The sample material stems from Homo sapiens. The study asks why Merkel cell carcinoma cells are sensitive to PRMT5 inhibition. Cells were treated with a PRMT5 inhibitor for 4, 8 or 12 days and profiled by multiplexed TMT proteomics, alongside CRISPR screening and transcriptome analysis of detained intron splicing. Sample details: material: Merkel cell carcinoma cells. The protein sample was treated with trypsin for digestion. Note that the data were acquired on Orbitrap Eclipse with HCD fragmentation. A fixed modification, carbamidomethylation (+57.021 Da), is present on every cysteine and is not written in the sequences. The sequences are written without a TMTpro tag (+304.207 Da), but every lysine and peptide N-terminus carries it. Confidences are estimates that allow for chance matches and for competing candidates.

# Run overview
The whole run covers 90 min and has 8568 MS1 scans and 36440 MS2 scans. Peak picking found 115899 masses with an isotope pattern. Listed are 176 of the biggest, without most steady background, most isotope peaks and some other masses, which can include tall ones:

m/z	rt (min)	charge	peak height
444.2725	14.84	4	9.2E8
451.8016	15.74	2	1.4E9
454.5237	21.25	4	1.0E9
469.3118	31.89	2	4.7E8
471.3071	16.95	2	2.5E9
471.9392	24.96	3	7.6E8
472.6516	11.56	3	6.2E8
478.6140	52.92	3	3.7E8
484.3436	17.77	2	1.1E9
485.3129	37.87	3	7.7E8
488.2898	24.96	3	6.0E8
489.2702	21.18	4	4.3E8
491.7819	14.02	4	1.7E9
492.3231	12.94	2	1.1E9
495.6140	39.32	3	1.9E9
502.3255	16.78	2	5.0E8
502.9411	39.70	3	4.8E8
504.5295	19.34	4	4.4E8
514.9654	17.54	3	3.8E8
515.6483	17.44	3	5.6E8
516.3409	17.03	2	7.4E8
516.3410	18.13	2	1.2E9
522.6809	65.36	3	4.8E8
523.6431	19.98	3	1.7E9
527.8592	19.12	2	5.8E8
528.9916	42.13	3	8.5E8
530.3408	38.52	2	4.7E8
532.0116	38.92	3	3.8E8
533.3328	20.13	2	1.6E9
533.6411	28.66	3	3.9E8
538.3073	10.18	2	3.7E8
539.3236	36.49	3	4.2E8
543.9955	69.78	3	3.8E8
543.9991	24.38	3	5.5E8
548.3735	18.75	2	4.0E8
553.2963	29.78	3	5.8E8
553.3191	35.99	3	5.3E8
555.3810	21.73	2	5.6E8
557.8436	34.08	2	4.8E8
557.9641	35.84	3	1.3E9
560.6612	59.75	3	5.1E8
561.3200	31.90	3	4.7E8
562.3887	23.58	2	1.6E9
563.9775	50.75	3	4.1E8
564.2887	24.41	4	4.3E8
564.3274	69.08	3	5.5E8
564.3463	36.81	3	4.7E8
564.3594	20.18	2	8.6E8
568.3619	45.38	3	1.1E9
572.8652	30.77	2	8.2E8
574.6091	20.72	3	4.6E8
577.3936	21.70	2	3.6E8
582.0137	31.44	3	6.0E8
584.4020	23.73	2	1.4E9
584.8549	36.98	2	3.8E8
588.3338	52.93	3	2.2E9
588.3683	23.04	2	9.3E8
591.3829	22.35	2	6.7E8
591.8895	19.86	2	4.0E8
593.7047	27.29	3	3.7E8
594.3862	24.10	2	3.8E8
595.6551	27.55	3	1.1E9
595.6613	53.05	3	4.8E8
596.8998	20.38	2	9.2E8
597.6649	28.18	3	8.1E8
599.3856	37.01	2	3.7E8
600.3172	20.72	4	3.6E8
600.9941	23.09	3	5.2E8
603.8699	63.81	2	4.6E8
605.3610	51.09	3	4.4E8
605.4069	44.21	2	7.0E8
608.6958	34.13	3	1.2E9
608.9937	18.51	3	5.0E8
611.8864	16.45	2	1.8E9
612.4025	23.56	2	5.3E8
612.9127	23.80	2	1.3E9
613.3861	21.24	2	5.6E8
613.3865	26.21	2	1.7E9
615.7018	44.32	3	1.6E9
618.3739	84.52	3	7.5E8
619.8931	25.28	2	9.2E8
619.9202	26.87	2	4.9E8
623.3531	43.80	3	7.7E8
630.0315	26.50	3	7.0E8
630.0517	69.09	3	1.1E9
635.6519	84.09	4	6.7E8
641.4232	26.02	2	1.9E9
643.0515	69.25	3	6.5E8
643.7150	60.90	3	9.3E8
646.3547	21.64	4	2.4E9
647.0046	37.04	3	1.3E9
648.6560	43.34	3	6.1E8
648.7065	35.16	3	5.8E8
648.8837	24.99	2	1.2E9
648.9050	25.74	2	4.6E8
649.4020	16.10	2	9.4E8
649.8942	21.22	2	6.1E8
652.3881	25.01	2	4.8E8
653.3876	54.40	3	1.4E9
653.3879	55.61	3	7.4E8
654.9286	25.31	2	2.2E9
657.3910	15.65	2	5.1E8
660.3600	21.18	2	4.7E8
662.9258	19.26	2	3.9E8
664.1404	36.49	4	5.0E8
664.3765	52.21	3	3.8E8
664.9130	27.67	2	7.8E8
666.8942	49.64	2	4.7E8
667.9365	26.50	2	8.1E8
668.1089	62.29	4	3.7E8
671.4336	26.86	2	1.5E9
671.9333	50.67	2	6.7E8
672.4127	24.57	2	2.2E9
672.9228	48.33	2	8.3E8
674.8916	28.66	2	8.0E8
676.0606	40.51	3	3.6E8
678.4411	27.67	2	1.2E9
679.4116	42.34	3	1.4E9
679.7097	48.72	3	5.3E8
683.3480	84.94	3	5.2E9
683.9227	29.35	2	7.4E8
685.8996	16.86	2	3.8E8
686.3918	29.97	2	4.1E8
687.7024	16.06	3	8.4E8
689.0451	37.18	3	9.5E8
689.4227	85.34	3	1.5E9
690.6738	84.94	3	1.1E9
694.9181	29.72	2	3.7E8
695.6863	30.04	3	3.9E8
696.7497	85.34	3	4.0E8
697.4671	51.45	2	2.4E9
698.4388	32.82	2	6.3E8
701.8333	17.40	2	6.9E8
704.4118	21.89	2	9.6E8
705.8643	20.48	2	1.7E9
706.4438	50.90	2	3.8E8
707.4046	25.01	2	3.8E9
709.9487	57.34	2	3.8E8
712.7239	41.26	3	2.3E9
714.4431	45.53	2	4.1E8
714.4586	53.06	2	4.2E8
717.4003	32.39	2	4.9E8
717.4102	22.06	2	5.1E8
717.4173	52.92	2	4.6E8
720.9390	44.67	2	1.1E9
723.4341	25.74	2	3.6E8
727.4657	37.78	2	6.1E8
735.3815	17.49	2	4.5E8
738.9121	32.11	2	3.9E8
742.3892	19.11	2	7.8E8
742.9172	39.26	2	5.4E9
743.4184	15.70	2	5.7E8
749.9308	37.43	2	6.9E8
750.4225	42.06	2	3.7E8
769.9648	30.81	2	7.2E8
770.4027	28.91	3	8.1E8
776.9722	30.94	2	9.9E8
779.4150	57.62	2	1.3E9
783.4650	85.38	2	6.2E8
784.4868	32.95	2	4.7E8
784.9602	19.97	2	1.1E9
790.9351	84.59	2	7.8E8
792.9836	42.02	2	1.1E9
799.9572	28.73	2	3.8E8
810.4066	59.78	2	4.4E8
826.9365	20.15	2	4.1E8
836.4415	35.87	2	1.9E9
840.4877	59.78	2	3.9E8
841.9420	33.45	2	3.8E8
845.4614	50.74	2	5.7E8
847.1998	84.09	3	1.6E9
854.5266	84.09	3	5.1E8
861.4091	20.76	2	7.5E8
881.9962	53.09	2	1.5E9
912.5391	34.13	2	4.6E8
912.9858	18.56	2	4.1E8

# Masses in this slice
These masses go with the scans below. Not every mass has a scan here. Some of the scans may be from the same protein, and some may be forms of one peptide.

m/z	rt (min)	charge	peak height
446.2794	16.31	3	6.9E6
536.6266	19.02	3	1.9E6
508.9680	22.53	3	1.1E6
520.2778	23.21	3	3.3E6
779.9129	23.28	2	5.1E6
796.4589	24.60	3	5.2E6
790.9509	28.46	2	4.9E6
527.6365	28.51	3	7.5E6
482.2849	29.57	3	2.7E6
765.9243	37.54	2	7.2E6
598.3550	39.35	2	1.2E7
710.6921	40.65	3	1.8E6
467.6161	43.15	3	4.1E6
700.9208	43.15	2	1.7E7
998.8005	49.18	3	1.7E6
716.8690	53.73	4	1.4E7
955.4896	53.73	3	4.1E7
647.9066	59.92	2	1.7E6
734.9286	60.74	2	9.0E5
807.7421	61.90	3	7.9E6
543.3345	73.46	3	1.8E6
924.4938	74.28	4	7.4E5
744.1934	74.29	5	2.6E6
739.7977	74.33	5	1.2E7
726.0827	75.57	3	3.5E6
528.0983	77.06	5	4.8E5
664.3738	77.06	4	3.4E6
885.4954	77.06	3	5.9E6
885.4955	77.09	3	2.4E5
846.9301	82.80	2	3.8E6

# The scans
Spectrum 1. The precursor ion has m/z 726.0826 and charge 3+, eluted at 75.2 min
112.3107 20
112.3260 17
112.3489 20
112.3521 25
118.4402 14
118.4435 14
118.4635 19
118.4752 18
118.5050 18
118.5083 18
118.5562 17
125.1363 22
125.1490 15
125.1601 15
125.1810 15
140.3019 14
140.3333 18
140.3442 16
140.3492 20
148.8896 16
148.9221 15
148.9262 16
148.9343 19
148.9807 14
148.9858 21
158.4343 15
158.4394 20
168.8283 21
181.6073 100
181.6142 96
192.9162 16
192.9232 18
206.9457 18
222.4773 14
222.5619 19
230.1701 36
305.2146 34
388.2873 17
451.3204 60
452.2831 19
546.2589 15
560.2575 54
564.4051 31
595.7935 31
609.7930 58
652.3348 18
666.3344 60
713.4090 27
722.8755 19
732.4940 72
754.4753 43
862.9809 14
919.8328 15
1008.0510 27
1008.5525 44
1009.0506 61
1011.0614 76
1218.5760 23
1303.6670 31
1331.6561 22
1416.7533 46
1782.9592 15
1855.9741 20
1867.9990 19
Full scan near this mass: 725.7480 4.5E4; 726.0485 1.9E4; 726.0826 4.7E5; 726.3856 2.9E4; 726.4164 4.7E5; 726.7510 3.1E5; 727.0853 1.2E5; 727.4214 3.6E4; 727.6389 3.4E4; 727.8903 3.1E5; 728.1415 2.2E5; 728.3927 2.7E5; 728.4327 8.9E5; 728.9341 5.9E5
Best match: FGLEGCEVLIPALK plus a sodium ion in place of a proton (+21.982 Da), site not determined 0.90
Protein: 2-oxoglutarate dehydrogenase complex component E1 (OGDH, Q02218)
Annotation: 305.2146 whole tag; 451.3204 y1+; 452.2831 b1+; 564.4051 y2+; 713.4090 y10++; 732.4940 y4+; 862.9809 y13++; 1218.5760 b8+; 1303.6670 a9+; 1331.6561 b9+

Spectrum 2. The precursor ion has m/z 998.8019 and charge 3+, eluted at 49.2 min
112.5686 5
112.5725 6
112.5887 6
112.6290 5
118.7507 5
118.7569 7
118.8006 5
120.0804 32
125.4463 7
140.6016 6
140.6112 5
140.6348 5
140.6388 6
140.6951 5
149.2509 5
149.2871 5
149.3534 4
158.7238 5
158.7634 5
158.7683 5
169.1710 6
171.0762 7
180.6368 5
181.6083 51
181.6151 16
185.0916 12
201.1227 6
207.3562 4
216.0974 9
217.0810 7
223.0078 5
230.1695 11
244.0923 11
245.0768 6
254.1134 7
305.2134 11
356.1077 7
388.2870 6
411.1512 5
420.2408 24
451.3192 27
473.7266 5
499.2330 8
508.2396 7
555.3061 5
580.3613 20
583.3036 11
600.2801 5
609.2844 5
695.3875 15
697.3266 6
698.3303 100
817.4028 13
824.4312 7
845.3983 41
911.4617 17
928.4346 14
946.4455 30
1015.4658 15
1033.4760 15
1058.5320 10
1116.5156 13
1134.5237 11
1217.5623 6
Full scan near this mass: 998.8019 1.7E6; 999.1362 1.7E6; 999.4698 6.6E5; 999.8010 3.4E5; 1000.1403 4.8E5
Best match: DYDFTSTTTNEEDLFSEDEK 0.99
Protein: Cysteine protease ATG4C (ATG4C, Q96DT6)
Annotation: 120.0804 immonium F; 216.0974 int. TN; 217.0810 int. SE; 244.0923 int. NE; 245.0768 int. ED; 305.2134 whole tag; 420.2408 b1+; 451.3192 y1+; 555.3061 a2+; 580.3613 y2+; 583.3036 b2+; 695.3875 y3+; 698.3303 b3+; 817.4028 a4+; 824.4312 y4+; 845.3983 b4+; 911.4617 y5+; 928.4346 b5-H2O+; 946.4455 b5+; 1015.4658 b6-H2O+; 1033.4760 b6+; 1058.5320 y6+; 1116.5156 b7-H2O+; 1134.5237 b7+; 1217.5623 b8-H2O+

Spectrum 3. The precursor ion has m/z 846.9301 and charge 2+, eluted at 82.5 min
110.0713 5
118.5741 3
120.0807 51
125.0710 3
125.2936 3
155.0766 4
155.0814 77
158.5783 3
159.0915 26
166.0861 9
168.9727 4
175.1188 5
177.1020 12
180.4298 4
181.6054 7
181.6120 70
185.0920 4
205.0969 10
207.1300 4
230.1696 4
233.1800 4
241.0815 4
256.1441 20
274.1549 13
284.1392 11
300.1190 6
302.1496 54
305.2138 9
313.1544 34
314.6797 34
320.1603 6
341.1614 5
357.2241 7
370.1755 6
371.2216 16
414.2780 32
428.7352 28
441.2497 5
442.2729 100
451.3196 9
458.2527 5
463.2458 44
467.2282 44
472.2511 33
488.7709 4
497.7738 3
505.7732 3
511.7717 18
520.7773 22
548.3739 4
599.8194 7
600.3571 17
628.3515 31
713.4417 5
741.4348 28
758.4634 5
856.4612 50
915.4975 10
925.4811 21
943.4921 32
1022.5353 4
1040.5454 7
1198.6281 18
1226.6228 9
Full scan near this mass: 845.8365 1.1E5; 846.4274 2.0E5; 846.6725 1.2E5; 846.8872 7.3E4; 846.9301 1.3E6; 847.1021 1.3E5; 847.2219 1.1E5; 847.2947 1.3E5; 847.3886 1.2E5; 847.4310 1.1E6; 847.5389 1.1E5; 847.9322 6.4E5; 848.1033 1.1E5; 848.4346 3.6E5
Best match: HWLDSPWPGFF 0.99
Protein: 2-oxoglutarate dehydrogenase complex component E1 (OGDH, Q02218) (or a close relative)
Annotation: 110.0713 immonium H; 120.0807 immonium F; 155.0814 int. PG; 159.0915 immonium W; 166.0861 y1+; 177.1020 int. GF-CO; 185.0920 int. SP; 205.0969 int. GF; 256.1441 int. PW-CO; 284.1392 int. PW; 300.1190 int. DSP; 302.1496 int. PGF; 305.2138 whole tag; 313.1544 y2+; 341.1614 int. WPG; 370.1755 y3+; 414.2780 a1+; 442.2729 b1+; 463.2458 b5-H2O++; 467.2282 y4+; 472.2511 b5++; 511.7717 b6-H2O++; 520.7773 b6++; 600.3571 a2+; 628.3515 b2+; 713.4417 a3+; 741.4348 b3+; 856.4612 b4+; 915.4975 a5+; 925.4811 b5-H2O+; 943.4921 b5+; 1022.5353 b6-H2O+; 1040.5454 b6+; 1198.6281 a7+; 1226.6228 b7+

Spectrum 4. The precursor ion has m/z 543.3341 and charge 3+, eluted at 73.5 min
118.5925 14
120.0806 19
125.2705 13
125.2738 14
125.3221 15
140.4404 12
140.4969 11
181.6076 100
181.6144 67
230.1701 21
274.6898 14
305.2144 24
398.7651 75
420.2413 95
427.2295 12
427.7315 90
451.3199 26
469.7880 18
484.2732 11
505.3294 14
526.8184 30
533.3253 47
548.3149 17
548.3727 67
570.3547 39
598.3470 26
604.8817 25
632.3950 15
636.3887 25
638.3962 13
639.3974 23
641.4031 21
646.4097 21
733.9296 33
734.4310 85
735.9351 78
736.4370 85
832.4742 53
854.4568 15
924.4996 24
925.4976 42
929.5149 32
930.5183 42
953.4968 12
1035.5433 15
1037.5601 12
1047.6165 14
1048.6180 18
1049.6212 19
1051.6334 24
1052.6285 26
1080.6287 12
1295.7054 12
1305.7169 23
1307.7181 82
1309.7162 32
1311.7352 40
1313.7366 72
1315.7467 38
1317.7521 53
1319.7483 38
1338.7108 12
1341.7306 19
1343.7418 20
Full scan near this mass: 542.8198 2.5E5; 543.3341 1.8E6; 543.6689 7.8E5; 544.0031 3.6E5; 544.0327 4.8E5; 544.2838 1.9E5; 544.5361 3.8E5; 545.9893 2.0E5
Best match: DILADLIPK plus a sodium ion in place of a proton (+21.982 Da), site not determined 0.90
Protein: Citrate synthase, mitochondrial (CS, O75390)
Annotation: 274.6898 y2++; 305.2144 whole tag; 420.2413 b1+; 451.3199 y1+; 505.3294 a2+; 533.3253 b2+; 548.3727 y2+; 604.8817 y8++; 646.4097 b3+; 854.4568 b5+; 1052.6285 a7+; 1080.6287 b7+

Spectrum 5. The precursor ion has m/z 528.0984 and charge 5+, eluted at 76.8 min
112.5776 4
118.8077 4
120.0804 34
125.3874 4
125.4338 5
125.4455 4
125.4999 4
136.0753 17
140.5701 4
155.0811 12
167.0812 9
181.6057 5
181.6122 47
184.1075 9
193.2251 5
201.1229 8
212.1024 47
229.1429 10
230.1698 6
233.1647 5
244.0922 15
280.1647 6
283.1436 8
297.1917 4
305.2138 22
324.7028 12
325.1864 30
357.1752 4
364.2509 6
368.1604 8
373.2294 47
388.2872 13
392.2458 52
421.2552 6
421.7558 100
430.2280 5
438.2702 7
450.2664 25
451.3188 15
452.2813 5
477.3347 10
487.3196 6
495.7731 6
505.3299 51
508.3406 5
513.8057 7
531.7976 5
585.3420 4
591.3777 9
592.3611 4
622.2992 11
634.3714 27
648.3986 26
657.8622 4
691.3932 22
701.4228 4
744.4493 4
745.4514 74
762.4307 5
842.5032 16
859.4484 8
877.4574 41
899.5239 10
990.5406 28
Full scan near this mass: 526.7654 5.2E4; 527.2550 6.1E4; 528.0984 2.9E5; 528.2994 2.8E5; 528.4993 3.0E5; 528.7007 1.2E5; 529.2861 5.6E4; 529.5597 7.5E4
Best match: SLEGADLPNLLFYGPPGT(-18.01)GK 0.90
Protein: Replication factor C subunit 4 (RFC4, P35249)
Annotation: 120.0804 immonium F; 136.0753 immonium Y; 155.0811 int. GP; 184.1075 int. PN-CO; 212.1024 int. PN; 244.0922 int. GAD; 305.2138 whole tag; 324.7028 y4++; 325.1864 int. LPN; 357.1752 int. GADL; 364.2509 a1+; 368.1604 int. FYG; 373.2294 y5++; 392.2458 b1+; 421.7558 y6++; 438.2702 int. LPNL; 450.2664 y7++; 451.3188 y1+; 477.3347 a2+; 487.3196 b2-H2O+; 505.3299 b2+; 508.3406 y2+; 531.7976 y8++; 585.3420 int. PNLLF; 591.3777 y3+; 634.3714 b3+; 648.3986 y4+; 691.3932 b4+; 745.4514 y5+; 762.4307 b5+; 842.5032 y6+; 859.4484 b6-H2O+; 877.4574 b6+; 899.5239 y7+; 990.5406 b7+

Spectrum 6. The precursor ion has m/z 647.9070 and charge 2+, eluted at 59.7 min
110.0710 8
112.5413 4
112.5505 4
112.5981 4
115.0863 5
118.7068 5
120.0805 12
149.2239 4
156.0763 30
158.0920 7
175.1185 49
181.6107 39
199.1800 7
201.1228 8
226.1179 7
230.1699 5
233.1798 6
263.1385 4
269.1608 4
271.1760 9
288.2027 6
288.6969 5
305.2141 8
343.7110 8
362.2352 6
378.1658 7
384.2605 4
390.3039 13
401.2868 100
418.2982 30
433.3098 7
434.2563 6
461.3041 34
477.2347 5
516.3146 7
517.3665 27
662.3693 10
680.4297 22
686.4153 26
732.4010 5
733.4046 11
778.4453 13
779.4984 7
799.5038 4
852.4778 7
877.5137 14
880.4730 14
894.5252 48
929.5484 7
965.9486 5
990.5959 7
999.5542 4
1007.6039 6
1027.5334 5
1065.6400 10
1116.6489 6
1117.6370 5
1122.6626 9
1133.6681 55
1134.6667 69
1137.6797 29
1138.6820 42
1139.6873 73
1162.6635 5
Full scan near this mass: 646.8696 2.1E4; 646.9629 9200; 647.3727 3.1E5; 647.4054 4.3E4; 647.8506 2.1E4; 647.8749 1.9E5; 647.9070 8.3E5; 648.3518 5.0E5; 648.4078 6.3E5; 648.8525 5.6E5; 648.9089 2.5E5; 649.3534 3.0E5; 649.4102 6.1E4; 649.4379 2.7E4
Best match: LVYVDLLR 0.99
Protein: BCL-6 corepressor (BCOR, Q6W2J9)
Annotation: 158.0920 y1-NH3+; 175.1185 y1+; 271.1760 y2-NH3+; 288.2027 y2+; 305.2141 whole tag; 378.1658 int. YVD; 384.2605 y3-NH3+; 390.3039 a1+; 401.2868 y3+; 418.2982 b1+; 477.2347 int. VYVD; 516.3146 y4+; 517.3665 b2+; 680.4297 b3+; 778.4453 y6+; 779.4984 b4+; 877.5137 y7+; 894.5252 b5+; 1007.6039 b6+

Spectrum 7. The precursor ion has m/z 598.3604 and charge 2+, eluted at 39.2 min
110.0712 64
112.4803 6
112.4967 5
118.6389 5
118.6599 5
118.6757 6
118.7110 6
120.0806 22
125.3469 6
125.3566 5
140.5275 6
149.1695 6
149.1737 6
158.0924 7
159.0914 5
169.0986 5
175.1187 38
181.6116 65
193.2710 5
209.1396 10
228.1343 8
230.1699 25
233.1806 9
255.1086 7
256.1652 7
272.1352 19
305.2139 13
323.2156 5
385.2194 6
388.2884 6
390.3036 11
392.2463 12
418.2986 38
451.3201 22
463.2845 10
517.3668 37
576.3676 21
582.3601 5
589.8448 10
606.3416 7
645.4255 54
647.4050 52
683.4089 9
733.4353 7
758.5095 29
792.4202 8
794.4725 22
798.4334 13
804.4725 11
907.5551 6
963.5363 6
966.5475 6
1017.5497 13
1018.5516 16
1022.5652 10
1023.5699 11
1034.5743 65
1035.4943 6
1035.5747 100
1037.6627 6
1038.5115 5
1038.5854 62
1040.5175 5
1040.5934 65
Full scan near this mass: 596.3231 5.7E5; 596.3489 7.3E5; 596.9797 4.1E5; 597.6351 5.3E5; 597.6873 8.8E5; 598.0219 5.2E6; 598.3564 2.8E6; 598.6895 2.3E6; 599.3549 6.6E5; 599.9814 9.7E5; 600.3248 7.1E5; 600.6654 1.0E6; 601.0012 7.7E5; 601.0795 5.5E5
Best match: SALAFLNR 0.99
Protein: Rac GTPase-activating protein 1 (RACGAP1, Q9H0H5)
Annotation: 120.0806 immonium F; 158.0924 y1-NH3+; 175.1187 y1+; 256.1652 int. ALA; 272.1352 y2-NH3+; 305.2139 whole tag; 385.2194 y3-NH3+; 392.2463 b1+; 463.2845 b2+; 576.3676 b3+; 589.8448 p-NH3++; 647.4050 b4+; 733.4353 y6+; 794.4725 b5+; 804.4725 y7+; 907.5551 b6+

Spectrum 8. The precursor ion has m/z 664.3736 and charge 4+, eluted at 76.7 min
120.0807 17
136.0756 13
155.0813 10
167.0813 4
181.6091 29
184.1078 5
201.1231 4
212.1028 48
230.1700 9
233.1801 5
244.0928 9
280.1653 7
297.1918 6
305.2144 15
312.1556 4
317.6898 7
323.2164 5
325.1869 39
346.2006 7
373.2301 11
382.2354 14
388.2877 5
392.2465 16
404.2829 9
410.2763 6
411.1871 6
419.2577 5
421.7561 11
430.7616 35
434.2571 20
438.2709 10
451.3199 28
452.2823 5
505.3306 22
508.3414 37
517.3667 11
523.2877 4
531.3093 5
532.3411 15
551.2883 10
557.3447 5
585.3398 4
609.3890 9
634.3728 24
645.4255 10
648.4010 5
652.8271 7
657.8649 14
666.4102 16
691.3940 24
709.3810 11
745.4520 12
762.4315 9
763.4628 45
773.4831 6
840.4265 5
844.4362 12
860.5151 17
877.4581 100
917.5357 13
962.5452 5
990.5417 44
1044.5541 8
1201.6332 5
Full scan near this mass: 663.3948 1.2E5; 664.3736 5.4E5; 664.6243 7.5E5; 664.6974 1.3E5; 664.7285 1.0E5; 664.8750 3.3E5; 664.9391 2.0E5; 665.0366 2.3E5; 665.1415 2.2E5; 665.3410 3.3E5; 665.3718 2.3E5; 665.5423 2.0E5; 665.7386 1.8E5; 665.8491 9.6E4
Against scan 5, this peptide measures about 18.01 Da heavier. Recurring here: scan 5's b2+, b3+, b4+, b5+, b6+, b7+, y1+ and y2+. Moved by the same mass, divided by the ion's charge: scan 5's y3+ to 609.3890, y4+ to 666.4102, y5+ to 763.4628, y5++ to 382.2354, y6+ to 860.5151.
Best match: SLEGADLPNLLFYGPPGTGK 0.99
Protein: Replication factor C subunit 4 (RFC4, P35249)
Annotation: 120.0807 immonium F; 136.0756 immonium Y; 155.0813 int. GP; 184.1078 int. PN-CO; 212.1028 int. PN; 244.0928 int. GAD; 305.2144 whole tag; 325.1869 int. LPN; 373.2301 y5-H2O++; 382.2354 y5++; 392.2465 b1+; 421.7561 y6-H2O++; 430.7616 y6++; 438.2709 int. LPNL; 451.3199 y1+; 505.3306 b2+; 508.3414 y2+; 585.3398 int. PNLLF; 609.3890 y3+; 634.3728 b3+; 648.4010 y4-H2O+; 666.4102 y4+; 691.3940 b4+; 745.4520 y5-H2O+; 762.4315 b5+; 763.4628 y5+; 860.5151 y6+; 877.4581 b6+; 917.5357 y7+; 962.5452 a7+; 990.5417 b7+; 1201.6332 b9+

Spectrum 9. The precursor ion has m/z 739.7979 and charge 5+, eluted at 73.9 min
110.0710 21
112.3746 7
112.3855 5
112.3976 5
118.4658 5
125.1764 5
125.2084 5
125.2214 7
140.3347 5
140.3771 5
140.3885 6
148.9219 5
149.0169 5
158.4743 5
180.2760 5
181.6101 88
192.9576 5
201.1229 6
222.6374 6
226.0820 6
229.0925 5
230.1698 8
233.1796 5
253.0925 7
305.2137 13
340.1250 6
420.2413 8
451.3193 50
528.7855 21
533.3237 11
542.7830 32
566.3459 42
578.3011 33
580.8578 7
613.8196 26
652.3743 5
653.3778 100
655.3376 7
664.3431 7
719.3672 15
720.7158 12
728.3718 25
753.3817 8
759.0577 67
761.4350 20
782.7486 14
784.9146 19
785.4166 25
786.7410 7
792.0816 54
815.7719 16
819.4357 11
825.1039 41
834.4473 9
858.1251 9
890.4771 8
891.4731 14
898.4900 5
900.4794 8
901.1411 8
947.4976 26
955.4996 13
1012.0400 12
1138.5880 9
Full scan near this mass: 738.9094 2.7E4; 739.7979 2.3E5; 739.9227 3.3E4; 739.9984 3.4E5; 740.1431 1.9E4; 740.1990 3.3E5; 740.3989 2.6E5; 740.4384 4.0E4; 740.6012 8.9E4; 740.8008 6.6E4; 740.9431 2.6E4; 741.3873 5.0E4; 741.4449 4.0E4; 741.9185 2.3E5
Best match: DLIDEGHAATQLVNQLHDVVVENNLSDK 0.99
Protein: Replication factor C subunit 4 (RFC4, P35249)
Annotation: 110.0710 immonium H; 201.1229 int. LS; 229.0925 int. NN; 253.0925 int. HD; 305.2137 whole tag; 420.2413 b1+; 451.3193 y1+; 533.3237 b2+; 542.7830 b7++; 566.3459 y2+; 578.3011 b8++; 613.8196 b9++; 653.3778 y3+; 655.3376 b10-H2O++; 664.3431 b10++; 719.3672 b11-H2O++; 720.7158 b17+++; 728.3718 b11++; 759.0577 b18+++; 761.4350 b4+; 784.9146 b12++; 785.4166 b12++ isotope; 792.0816 b19+++; 825.1039 b20+++; 834.4473 b13++; 858.1251 b21+++; 890.4771 b5+; 891.4731 b14++; 901.1411 b22+++; 947.4976 b6+; 955.4996 b15++; 1012.0400 b16++

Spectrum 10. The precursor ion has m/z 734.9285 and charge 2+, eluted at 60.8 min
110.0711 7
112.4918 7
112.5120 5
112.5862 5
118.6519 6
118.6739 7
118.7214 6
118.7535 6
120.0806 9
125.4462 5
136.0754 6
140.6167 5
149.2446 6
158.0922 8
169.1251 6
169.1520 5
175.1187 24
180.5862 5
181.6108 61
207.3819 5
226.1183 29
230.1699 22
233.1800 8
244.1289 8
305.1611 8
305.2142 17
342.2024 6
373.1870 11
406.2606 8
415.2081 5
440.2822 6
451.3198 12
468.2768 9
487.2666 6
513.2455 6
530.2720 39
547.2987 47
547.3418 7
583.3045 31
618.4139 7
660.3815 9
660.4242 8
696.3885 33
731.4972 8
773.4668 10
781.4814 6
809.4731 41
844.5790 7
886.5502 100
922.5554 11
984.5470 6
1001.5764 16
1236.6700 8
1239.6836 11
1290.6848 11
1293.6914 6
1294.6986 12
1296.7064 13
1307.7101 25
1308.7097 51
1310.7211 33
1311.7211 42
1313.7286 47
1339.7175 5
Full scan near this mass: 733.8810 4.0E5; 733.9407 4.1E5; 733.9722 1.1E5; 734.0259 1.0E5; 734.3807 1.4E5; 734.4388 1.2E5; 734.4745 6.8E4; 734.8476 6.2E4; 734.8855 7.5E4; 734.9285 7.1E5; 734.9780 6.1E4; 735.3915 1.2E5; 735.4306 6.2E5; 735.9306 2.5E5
Best match: YDLLIPQFR 0.99
Protein: eIF-2-alpha kinase GCN2 (EIF2AK4, Q9P2K8)
Annotation: 120.0806 immonium F; 136.0754 immonium Y; 158.0922 y1-NH3+; 175.1187 y1+; 226.1183 int. PQ; 305.1611 y2-NH3+; 305.2142 whole tag; 342.2024 int. DLL; 373.1870 int. PQF; 440.2822 a1+; 468.2768 b1+; 530.2720 y4-NH3+; 547.2987 y4+; 583.3045 b2+; 660.3815 y5+; 696.3885 b3+; 773.4668 y6+; 781.4814 a4+; 809.4731 b4+; 886.5502 y7+; 922.5554 b5+; 984.5470 y8-NH3+; 1001.5764 y8+

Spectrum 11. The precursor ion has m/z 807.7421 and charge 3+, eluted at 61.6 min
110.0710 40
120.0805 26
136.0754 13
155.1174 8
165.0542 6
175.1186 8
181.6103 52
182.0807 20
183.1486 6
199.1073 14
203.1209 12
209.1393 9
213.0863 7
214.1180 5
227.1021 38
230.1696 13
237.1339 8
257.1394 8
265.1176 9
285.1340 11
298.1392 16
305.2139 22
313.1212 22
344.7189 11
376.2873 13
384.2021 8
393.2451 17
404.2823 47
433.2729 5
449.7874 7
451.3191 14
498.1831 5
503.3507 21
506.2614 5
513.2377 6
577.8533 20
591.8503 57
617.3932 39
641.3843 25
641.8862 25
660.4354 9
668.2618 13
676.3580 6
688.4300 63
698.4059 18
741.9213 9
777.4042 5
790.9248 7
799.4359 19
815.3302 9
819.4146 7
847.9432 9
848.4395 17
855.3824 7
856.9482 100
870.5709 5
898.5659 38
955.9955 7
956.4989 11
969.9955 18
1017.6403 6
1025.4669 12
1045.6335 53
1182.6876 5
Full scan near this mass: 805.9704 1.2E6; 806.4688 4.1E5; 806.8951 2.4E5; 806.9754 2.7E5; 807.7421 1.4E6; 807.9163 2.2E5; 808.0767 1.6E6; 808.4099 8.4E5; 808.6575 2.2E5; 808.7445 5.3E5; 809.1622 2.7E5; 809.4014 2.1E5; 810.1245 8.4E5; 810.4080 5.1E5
Best match: VVNAPIFHVNSDDPEAVMY 0.99
Protein: 2-oxoglutarate dehydrogenase complex component E1 (OGDH, Q02218)
Annotation: 110.0710 immonium H; 120.0805 immonium F; 136.0754 immonium Y; 182.0807 y1+; 199.1073 int. PE-CO; 209.1393 int. HV-CO; 213.0863 int. DP; 214.1180 int. VN; 227.1021 int. PE; 237.1339 int. HV; 257.1394 int. FH-CO; 285.1340 int. FH; 298.1392 int. PEA; 305.2139 whole tag; 313.1212 y2+; 376.2873 a1+; 384.2021 int. FHV; 404.2823 b1+; 503.3507 b2+; 591.8503 b8++; 617.3932 b3+; 641.3843 b9++; 641.8862 b9++ isotope; 660.4354 a4+; 688.4300 b4+; 698.4059 b10++; 741.9213 b11++; 790.9248 b12-NH3++; 799.4359 b12++; 847.9432 b13-H2O++; 848.4395 b13-NH3++; 856.9482 b13++; 870.5709 a6+; 898.5659 b6+; 969.9955 b15++; 1017.6403 a7+; 1045.6335 b7+; 1182.6876 b8+

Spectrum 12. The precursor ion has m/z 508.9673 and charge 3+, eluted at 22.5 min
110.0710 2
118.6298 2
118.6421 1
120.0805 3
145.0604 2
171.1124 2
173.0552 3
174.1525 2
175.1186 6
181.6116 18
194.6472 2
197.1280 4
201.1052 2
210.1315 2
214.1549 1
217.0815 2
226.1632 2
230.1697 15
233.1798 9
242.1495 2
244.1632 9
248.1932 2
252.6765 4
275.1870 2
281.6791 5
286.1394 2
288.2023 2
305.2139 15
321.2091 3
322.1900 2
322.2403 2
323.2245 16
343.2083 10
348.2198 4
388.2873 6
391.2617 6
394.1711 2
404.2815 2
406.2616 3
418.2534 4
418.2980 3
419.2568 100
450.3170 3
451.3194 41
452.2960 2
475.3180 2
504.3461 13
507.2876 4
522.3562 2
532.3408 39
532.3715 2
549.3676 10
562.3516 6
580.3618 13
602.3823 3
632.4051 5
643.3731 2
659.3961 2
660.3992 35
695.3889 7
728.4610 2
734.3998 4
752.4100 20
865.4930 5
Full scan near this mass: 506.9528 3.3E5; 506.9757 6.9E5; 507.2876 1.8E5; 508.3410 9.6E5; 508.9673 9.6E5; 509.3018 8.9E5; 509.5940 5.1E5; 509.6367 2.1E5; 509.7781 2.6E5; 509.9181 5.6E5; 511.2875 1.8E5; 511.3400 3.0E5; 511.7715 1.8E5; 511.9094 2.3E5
Best match: NIQLGDEK 0.99
Protein: Myotubularin-related protein 10 (MTMR10, Q9NXD2)
Annotation: 145.0604 int. GD-CO; 171.1124 int. LG; 173.0552 int. GD; 214.1549 int. IQ-CO; 226.1632 y1++; 242.1495 int. IQ; 281.6791 y2-H2O++; 286.1394 int. LGD; 305.2139 whole tag; 391.2617 a1+; 419.2568 b1+; 451.3194 y1+; 504.3461 a2+; 532.3408 b2+; 562.3516 y2-H2O+; 580.3618 y2+; 632.4051 a3+; 643.3731 b3-NH3+; 660.3992 b3+; 695.3889 y3+; 734.3998 y4-H2O+; 752.4100 y4+; 865.4930 y5+

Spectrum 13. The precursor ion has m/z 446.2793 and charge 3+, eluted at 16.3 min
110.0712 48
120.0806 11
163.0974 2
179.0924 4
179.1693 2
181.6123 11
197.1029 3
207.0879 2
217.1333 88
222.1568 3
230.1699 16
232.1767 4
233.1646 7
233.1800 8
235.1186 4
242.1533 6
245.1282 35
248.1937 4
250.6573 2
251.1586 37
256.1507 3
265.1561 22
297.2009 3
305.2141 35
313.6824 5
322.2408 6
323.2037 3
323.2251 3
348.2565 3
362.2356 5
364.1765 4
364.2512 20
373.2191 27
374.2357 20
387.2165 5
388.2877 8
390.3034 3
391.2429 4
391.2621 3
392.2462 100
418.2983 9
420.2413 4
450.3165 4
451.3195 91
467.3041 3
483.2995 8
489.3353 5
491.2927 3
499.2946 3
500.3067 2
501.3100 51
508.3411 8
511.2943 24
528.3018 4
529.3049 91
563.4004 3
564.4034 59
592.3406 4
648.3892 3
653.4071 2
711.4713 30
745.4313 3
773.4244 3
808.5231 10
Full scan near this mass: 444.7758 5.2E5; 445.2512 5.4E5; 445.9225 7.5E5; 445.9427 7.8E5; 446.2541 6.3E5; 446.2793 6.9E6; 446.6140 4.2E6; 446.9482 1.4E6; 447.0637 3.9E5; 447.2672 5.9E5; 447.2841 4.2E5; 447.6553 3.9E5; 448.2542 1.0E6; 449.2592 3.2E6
Best match: no confident match

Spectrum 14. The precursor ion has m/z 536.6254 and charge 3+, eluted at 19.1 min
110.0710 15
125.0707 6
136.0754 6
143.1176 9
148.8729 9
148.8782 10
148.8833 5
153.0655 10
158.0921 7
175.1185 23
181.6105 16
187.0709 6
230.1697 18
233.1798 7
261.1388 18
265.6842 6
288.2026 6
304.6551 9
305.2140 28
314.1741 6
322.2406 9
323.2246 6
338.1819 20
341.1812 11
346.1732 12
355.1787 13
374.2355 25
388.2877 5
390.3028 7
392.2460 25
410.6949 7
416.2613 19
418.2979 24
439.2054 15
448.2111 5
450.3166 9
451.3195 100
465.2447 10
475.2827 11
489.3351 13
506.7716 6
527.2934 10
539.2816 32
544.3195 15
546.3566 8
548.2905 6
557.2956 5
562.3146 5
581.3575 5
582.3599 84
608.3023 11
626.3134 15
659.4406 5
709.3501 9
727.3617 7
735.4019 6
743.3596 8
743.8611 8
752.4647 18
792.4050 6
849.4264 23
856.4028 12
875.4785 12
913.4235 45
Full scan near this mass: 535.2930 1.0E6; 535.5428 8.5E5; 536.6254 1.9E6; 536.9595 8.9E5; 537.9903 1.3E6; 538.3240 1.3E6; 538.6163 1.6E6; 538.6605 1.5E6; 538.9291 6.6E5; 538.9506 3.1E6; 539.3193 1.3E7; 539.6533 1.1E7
Best match: SM(+15.99)STEGLMK 0.99
Protein: Citrate synthase, mitochondrial (CS, O75390)
Annotation: 305.2140 whole tag; 392.2460 b1+; 451.3195 y1+; 475.2827 b2-CH4SO+; 539.2816 b2+; 562.3146 b3-CH4SO+; 582.3599 y2+; 608.3023 b3-H2O+; 626.3134 b3+; 709.3501 b4-H2O+; 727.3617 b4+; 752.4647 y4+; 792.4050 b5-CH4SO+; 849.4264 b6-CH4SO+; 856.4028 b5+; 913.4235 b6+

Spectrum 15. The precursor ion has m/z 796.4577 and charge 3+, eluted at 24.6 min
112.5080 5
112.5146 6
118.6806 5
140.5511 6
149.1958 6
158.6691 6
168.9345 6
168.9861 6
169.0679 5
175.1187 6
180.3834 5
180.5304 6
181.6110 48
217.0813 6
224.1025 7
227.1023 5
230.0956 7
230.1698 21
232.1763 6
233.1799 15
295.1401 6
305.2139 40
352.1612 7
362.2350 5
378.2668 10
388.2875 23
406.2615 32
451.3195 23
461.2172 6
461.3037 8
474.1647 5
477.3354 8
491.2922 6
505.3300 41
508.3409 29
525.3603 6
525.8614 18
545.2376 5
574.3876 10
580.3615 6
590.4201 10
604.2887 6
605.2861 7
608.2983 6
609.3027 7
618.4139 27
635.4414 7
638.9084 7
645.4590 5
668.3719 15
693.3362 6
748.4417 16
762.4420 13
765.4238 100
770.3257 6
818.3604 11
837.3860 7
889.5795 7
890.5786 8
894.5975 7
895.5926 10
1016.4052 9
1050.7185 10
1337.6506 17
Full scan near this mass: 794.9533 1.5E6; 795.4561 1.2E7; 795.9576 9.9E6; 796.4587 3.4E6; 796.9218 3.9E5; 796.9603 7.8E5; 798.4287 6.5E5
Best match: TVIKPESCVPCGK 0.99
Protein: Rac GTPase-activating protein 1 (RACGAP1, Q9H0H5)
Annotation: 217.0813 int. ES; 227.1023 int. PE; 305.2139 whole tag; 378.2668 a1+; 406.2615 b1+; 451.3195 y1+; 474.1647 int. PESC; 477.3354 a2+; 505.3300 b2+; 508.3409 y2+; 525.8614 b4++; 574.3876 b5++; 590.4201 a3+; 618.4139 b3+; 638.9084 b6++; 645.4590 int. VIK; 668.3719 y3+; 762.4420 b8++; 765.4238 y4+; 1050.7185 b4+; 1337.6506 y9+

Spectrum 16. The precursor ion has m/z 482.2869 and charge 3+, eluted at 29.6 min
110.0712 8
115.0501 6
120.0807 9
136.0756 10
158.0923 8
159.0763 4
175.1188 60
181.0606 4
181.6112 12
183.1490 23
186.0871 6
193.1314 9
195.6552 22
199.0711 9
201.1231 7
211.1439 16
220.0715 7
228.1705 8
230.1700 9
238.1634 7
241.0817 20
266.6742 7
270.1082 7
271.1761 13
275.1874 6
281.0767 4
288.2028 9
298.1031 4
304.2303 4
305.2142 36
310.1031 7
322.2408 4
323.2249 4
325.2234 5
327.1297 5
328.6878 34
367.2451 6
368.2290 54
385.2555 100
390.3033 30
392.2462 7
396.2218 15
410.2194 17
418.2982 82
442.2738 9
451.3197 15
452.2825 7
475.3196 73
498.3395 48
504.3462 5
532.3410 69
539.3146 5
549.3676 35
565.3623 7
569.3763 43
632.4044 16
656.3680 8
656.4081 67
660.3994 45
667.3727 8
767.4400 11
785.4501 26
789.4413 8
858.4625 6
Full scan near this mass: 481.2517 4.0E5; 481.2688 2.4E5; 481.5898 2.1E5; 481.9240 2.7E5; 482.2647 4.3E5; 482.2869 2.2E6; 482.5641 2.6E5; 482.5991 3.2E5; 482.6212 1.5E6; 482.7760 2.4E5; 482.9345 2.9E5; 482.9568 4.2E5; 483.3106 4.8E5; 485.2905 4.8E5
Best match: IGGQESALPLR 0.99
Protein: 2-oxoglutarate dehydrogenase complex component E1 (OGDH, Q02218)
Annotation: 115.0501 int. GG; 158.0923 y1-NH3+; 159.0763 int. SA; 175.1188 y1+; 183.1490 int. LP-CO; 186.0871 int. GQ; 193.1314 y3++; 211.1439 int. LP; 271.1761 y2-NH3+; 288.2028 y2+; 305.2142 whole tag; 367.2451 y3-H2O+; 368.2290 y3-NH3+; 385.2555 y3+; 390.3033 a1+; 418.2982 b1+; 475.3196 b2+; 498.3395 y4+; 504.3462 a3+; 532.3410 b3+; 569.3763 y5+; 632.4044 a4+; 656.4081 y6+; 660.3994 b4+; 767.4400 y7-H2O+; 785.4501 y7+; 789.4413 b5+; 858.4625 b6-H2O+

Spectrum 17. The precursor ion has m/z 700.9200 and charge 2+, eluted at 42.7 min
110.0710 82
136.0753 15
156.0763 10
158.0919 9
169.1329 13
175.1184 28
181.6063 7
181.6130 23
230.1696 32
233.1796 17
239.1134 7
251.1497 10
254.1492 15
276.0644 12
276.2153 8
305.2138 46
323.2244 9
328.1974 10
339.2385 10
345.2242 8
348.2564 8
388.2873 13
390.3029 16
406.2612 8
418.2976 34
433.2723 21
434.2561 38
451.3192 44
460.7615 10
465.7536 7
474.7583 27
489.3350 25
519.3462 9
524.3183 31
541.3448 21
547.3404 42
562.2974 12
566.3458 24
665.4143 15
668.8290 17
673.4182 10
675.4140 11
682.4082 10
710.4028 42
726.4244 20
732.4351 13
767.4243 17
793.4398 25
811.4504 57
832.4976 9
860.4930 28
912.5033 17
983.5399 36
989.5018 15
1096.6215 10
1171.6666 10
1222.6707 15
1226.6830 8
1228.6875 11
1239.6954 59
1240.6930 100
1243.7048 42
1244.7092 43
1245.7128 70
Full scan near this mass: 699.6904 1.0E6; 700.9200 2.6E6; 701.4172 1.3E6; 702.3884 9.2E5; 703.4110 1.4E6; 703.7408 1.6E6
Best match: LAWGQPVGLR 0.99
Protein: Glutamine--tRNA ligase (QARS1, P47897)
Annotation: 158.0919 y1-NH3+; 175.1184 y1+; 254.1492 int. PVG; 305.2138 whole tag; 328.1974 y3-NH3+; 345.2242 y3+; 390.3029 a1+; 418.2976 b1+; 489.3350 b2+; 524.3183 y5-NH3+; 541.3448 y5+; 675.4140 b3+; 726.4244 y7+; 732.4351 b4+; 832.4976 a5+; 860.4930 b5+; 912.5033 y8+; 983.5399 y9+

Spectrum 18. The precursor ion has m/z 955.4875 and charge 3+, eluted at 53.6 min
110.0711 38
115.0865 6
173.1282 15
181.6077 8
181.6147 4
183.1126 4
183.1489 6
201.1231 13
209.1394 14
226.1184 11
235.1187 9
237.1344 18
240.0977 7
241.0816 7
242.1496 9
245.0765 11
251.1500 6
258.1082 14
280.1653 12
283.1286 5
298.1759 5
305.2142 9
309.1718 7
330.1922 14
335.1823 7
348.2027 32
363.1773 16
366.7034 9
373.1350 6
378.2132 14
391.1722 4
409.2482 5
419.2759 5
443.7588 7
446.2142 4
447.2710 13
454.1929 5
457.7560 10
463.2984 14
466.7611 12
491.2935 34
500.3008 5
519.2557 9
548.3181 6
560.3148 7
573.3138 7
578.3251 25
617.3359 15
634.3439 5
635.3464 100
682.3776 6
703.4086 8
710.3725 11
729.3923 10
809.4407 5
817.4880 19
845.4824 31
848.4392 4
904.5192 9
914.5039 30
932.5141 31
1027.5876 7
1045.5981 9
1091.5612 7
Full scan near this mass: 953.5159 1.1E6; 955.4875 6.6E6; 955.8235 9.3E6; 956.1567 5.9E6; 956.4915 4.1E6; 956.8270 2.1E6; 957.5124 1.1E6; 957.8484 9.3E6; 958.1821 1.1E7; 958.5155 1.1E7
Best match: WSGPLSLQEVDEQPQHPLHVTY 0.90
Protein: Phosphatidylethanolamine-binding protein 1 (PEBP1, P30086)
Annotation: 110.0711 immonium H; 173.1282 int. LS-CO; 183.1126 int. LS-H2O; 201.1231 int. LS; 209.1394 int. HV-CO; 226.1184 int. QP; 235.1187 int. HP; 237.1344 int. HV; 240.0977 int. QE-H2O; 242.1496 int. LQ; 245.0765 int. DE; 251.1500 int. LH; 258.1082 int. QE; 280.1653 int. PLS-H2O; 283.1286 y2+; 298.1759 int. PLS; 305.2142 whole tag; 348.2027 int. HPL; 363.1773 int. PQH; 373.1350 int. DEQ; 447.2710 int. PLHV; 463.2984 a1+; 491.2935 b1+; 519.2557 y4+; 548.3181 int. PLHVT; 560.3148 b2-H2O+; 573.3138 int. PQHPL; 578.3251 b2+; 617.3359 b3-H2O+; 635.3464 b3+; 710.3725 int. PQHPLH; 729.3923 y6+; 817.4880 a5+; 845.4824 b5+; 848.4392 y7-H2O+; 904.5192 a6+; 914.5039 b6-H2O+; 932.5141 b6+; 1027.5876 b7-H2O+; 1045.5981 b7+; 1091.5612 y9+

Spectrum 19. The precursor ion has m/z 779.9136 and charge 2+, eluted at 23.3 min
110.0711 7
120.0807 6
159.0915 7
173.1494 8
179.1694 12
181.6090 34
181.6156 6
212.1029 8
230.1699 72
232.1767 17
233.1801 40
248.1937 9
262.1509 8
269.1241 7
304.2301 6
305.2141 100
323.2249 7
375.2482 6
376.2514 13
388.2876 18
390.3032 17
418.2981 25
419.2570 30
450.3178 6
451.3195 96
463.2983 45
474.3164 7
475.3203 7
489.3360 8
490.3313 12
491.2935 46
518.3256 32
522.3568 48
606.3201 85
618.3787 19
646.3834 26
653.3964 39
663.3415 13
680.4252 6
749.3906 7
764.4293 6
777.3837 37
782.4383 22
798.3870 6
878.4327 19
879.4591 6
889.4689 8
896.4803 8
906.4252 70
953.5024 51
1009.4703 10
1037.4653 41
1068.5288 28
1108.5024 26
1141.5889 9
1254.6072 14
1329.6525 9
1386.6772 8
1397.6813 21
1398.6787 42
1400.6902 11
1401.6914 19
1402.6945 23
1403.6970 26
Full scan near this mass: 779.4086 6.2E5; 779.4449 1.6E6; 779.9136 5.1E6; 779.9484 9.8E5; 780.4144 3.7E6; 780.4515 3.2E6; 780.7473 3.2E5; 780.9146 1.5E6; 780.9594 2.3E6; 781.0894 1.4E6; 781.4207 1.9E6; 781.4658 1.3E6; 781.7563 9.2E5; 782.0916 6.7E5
Best match: WDGNEMAK 0.99
Protein: BRISC and BRCA1-A complex member 2 (BABAM2, Q9NXR7)
Annotation: 159.0915 immonium W; 305.2141 whole tag; 451.3195 y1+; 463.2983 a1+; 491.2935 b1+; 522.3568 y2+; 606.3201 b2+; 653.3964 y3+; 663.3415 b3+; 749.3906 a4+; 764.4293 y4-H2O+; 777.3837 b4+; 782.4383 y4+; 878.4327 a5+; 879.4591 y5-NH3+; 896.4803 y5+; 906.4252 b5+; 953.5024 y6+; 1009.4703 a6+; 1037.4653 b6+; 1068.5288 y7+; 1108.5024 b7+

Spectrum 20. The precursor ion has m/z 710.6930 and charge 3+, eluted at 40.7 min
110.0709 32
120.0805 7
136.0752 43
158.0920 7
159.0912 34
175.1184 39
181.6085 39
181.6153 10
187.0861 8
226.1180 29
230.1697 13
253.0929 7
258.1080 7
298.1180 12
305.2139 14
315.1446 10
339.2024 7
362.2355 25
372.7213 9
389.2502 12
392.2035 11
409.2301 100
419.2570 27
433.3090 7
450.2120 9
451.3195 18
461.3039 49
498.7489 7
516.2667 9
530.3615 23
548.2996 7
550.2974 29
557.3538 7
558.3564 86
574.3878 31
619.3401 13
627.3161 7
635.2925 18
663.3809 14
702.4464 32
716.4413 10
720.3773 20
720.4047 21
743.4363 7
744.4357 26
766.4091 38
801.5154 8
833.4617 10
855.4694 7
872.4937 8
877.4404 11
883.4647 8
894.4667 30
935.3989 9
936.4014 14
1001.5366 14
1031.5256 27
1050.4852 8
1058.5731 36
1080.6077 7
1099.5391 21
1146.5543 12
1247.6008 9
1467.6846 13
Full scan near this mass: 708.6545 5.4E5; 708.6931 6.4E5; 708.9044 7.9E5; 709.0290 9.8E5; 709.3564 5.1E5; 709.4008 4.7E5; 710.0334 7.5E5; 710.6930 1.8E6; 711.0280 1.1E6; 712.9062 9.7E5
Best match: NMLGYTDHQFTELTR 0.99
Protein: Citrate synthase, mitochondrial (CS, O75390)
Annotation: 110.0709 immonium H; 120.0805 immonium F; 136.0752 immonium Y; 158.0920 y1-NH3+; 175.1184 y1+; 305.2139 whole tag; 389.2502 y3+; 419.2570 b1+; 516.2667 y8++; 550.2974 b2+; 619.3401 y5+; 663.3809 b3+; 720.4047 b4+; 766.4091 y6+; 855.4694 a5+; 877.4404 y7-NH3+; 883.4647 b5+; 894.4667 y7+; 1031.5256 y8+; 1099.5391 b7+; 1146.5543 y9+; 1247.6008 y10+; 1467.6846 y12+

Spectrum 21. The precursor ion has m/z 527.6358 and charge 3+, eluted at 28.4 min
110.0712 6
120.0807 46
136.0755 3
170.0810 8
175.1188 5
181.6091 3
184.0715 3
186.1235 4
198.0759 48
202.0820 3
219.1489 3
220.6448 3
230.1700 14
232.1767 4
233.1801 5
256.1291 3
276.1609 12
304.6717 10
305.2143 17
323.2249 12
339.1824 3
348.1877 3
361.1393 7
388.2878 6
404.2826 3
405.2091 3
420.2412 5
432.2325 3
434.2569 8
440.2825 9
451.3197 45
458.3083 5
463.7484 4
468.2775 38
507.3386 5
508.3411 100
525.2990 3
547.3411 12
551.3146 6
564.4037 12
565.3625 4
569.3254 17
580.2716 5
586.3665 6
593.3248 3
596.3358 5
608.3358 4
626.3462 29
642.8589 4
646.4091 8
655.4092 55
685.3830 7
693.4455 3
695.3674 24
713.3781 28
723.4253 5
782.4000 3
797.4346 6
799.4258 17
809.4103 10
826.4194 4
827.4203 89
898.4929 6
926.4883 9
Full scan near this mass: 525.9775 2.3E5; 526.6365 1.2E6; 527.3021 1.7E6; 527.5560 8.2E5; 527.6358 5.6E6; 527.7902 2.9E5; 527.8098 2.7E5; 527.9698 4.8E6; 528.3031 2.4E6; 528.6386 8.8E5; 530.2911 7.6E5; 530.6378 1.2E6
Best match: YTGSNVFGK 0.99
Protein: Inactive ubiquitin thioesterase OTULINL (OTULINL, Q9NUU6)
Annotation: 120.0807 immonium F; 136.0755 immonium Y; 184.0715 int. SN-H2O; 202.0820 int. SN; 305.2143 whole tag; 440.2825 a1+; 451.3197 y1+; 468.2775 b1+; 508.3411 y2+; 551.3146 b2-H2O+; 569.3254 b2+; 608.3358 b3-H2O+; 626.3462 b3+; 655.4092 y3+; 685.3830 a4+; 695.3674 b4-H2O+; 713.3781 b4+; 799.4258 a5+; 809.4103 b5-H2O+; 827.4203 b5+; 898.4929 a6+; 926.4883 b6+

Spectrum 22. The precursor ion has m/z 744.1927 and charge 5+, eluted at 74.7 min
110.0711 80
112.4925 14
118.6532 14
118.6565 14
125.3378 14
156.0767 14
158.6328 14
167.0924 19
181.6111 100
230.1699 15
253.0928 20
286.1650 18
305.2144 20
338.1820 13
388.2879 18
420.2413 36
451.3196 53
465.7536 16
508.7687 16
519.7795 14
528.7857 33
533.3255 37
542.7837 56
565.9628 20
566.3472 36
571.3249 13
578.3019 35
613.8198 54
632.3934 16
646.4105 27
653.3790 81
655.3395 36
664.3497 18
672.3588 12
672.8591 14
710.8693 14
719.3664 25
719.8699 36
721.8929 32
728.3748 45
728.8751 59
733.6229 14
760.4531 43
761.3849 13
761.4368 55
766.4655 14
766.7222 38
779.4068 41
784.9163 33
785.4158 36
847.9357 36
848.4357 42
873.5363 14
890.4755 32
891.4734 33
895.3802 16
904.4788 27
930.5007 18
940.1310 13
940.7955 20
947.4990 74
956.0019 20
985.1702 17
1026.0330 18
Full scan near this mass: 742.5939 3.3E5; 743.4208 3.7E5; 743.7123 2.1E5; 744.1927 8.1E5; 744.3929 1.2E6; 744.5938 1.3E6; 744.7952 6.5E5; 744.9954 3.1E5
Compared with scan 9, this peptide measures about 21.97 Da heavier. The peaks in common include scan 9's b9++, b10++, b11++, b12++, b14++, y1+, y2+ and y3+.
Best match: DLIDEGHAATQLVNQLHDVVVENNLSDK and a sodium ion in place of a proton (+21.982 Da), position not fixed by the fragments 0.90
Protein: Replication factor C subunit 4 (RFC4, P35249)
Annotation: 110.0711 immonium H; 253.0928 int. HD; 305.2144 whole tag; 420.2413 b1+; 451.3196 y1+; 533.3255 b2+; 542.7837 b7++; 566.3472 y2+; 578.3019 b8++; 613.8198 b9++; 646.4105 b3+; 653.3790 y3+; 655.3395 b10-H2O++; 664.3497 b10++; 672.3588 y9++; 672.8591 y9++ isotope; 719.3664 b11-H2O++; 719.8699 b11-H2O++ isotope; 721.8929 y10++; 728.3748 b11++; 728.8751 b11++ isotope; 761.4368 b4+; 766.4655 y4+; 779.4068 y11++; 784.9163 b12++; 785.4158 b12++ isotope; 847.9357 y12++; 848.4357 y12++ isotope; 890.4755 b5+; 891.4734 b14++; 904.4788 y13++; 947.4990 b6+

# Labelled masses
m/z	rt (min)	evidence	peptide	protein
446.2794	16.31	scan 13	unassigned	-
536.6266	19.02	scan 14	SM(+15.99)STEGLMK	CS
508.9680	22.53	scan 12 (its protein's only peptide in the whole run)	NIQLGDEK	MTMR10 (rests on one peptide)
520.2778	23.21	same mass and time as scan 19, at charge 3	WDGNEMAK	BABAM2
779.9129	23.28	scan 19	WDGNEMAK	BABAM2
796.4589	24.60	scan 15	TVIKPESCVPCGK	RACGAP1
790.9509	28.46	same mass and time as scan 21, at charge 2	YTGSNVFGK	OTULINL
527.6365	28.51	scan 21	YTGSNVFGK	OTULINL
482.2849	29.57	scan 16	IGGQESALPLR	OGDH
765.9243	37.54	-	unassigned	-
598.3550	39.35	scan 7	SALAFLNR	RACGAP1
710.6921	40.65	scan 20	NMLGYTDHQFTELTR	CS
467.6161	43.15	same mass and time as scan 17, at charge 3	LAWGQPVGLR	QARS1
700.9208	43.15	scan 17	LAWGQPVGLR	QARS1
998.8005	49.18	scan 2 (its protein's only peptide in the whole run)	DYDFTSTTTNEEDLFSEDEK	ATG4C (rests on one peptide)
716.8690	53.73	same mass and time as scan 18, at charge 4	WSGPLSLQEVDEQPQHPLHVTY	PEBP1
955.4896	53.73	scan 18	WSGPLSLQEVDEQPQHPLHVTY	PEBP1
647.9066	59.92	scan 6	LVYVDLLR	BCOR
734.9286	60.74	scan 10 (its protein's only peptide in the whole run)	YDLLIPQFR	EIF2AK4 (rests on one peptide)
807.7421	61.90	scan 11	VVNAPIFHVNSDDPEAVMY	OGDH
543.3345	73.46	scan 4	DILADLIPK, carrying a sodium ion in place of a proton (+21.982 Da) at an undetermined site	CS
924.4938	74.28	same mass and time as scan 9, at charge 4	DLIDEGHAATQLVNQLHDVVVENNLSDK	RFC4
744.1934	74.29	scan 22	DLIDEGHAATQLVNQLHDVVVENNLSDK with a sodium ion in place of a proton (+21.982 Da); the site is not settled	RFC4
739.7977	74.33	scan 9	DLIDEGHAATQLVNQLHDVVVENNLSDK	RFC4
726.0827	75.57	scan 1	FGLEGCEVLIPALK + a sodium ion in place of a proton (+21.982 Da) (site open)	OGDH
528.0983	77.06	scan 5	SLEGADLPNLLFYGPPGT(-18.01)GK	RFC4
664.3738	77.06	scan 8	SLEGADLPNLLFYGPPGTGK	RFC4
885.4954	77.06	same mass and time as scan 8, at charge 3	SLEGADLPNLLFYGPPGTGK	RFC4
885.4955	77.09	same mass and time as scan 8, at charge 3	SLEGADLPNLLFYGPPGTGK	RFC4
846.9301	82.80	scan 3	HWLDSPWPGFF	OGDH (or a close relative)

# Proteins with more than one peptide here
- Scans 1, 3, 11 and 16: 4 peptides of 2-oxoglutarate dehydrogenase complex component E1 (OGDH, Q02218). These scans cover residues 194-204, 278-291, 467-485 and 583-593 of its 1023 residues. 1 of the peptides could also come from a close relative.
- Scans 4, 14 and 20: 3 peptides of Citrate synthase, mitochondrial (CS, O75390). These scans cover residues 35-43, 242-256 and 451-459 of its 466 residues.
- Scans 5, 8, 9 and 22: 2 peptides of Replication factor C subunit 4 (RFC4, P35249). These scans cover residues 65-84 and 295-322 of its 363 residues.
- Scans 7 and 15: 2 peptides of Rac GTPase-activating protein 1 (RACGAP1, Q9H0H5). These scans cover residues 123-130 and 293-305 of its 632 residues.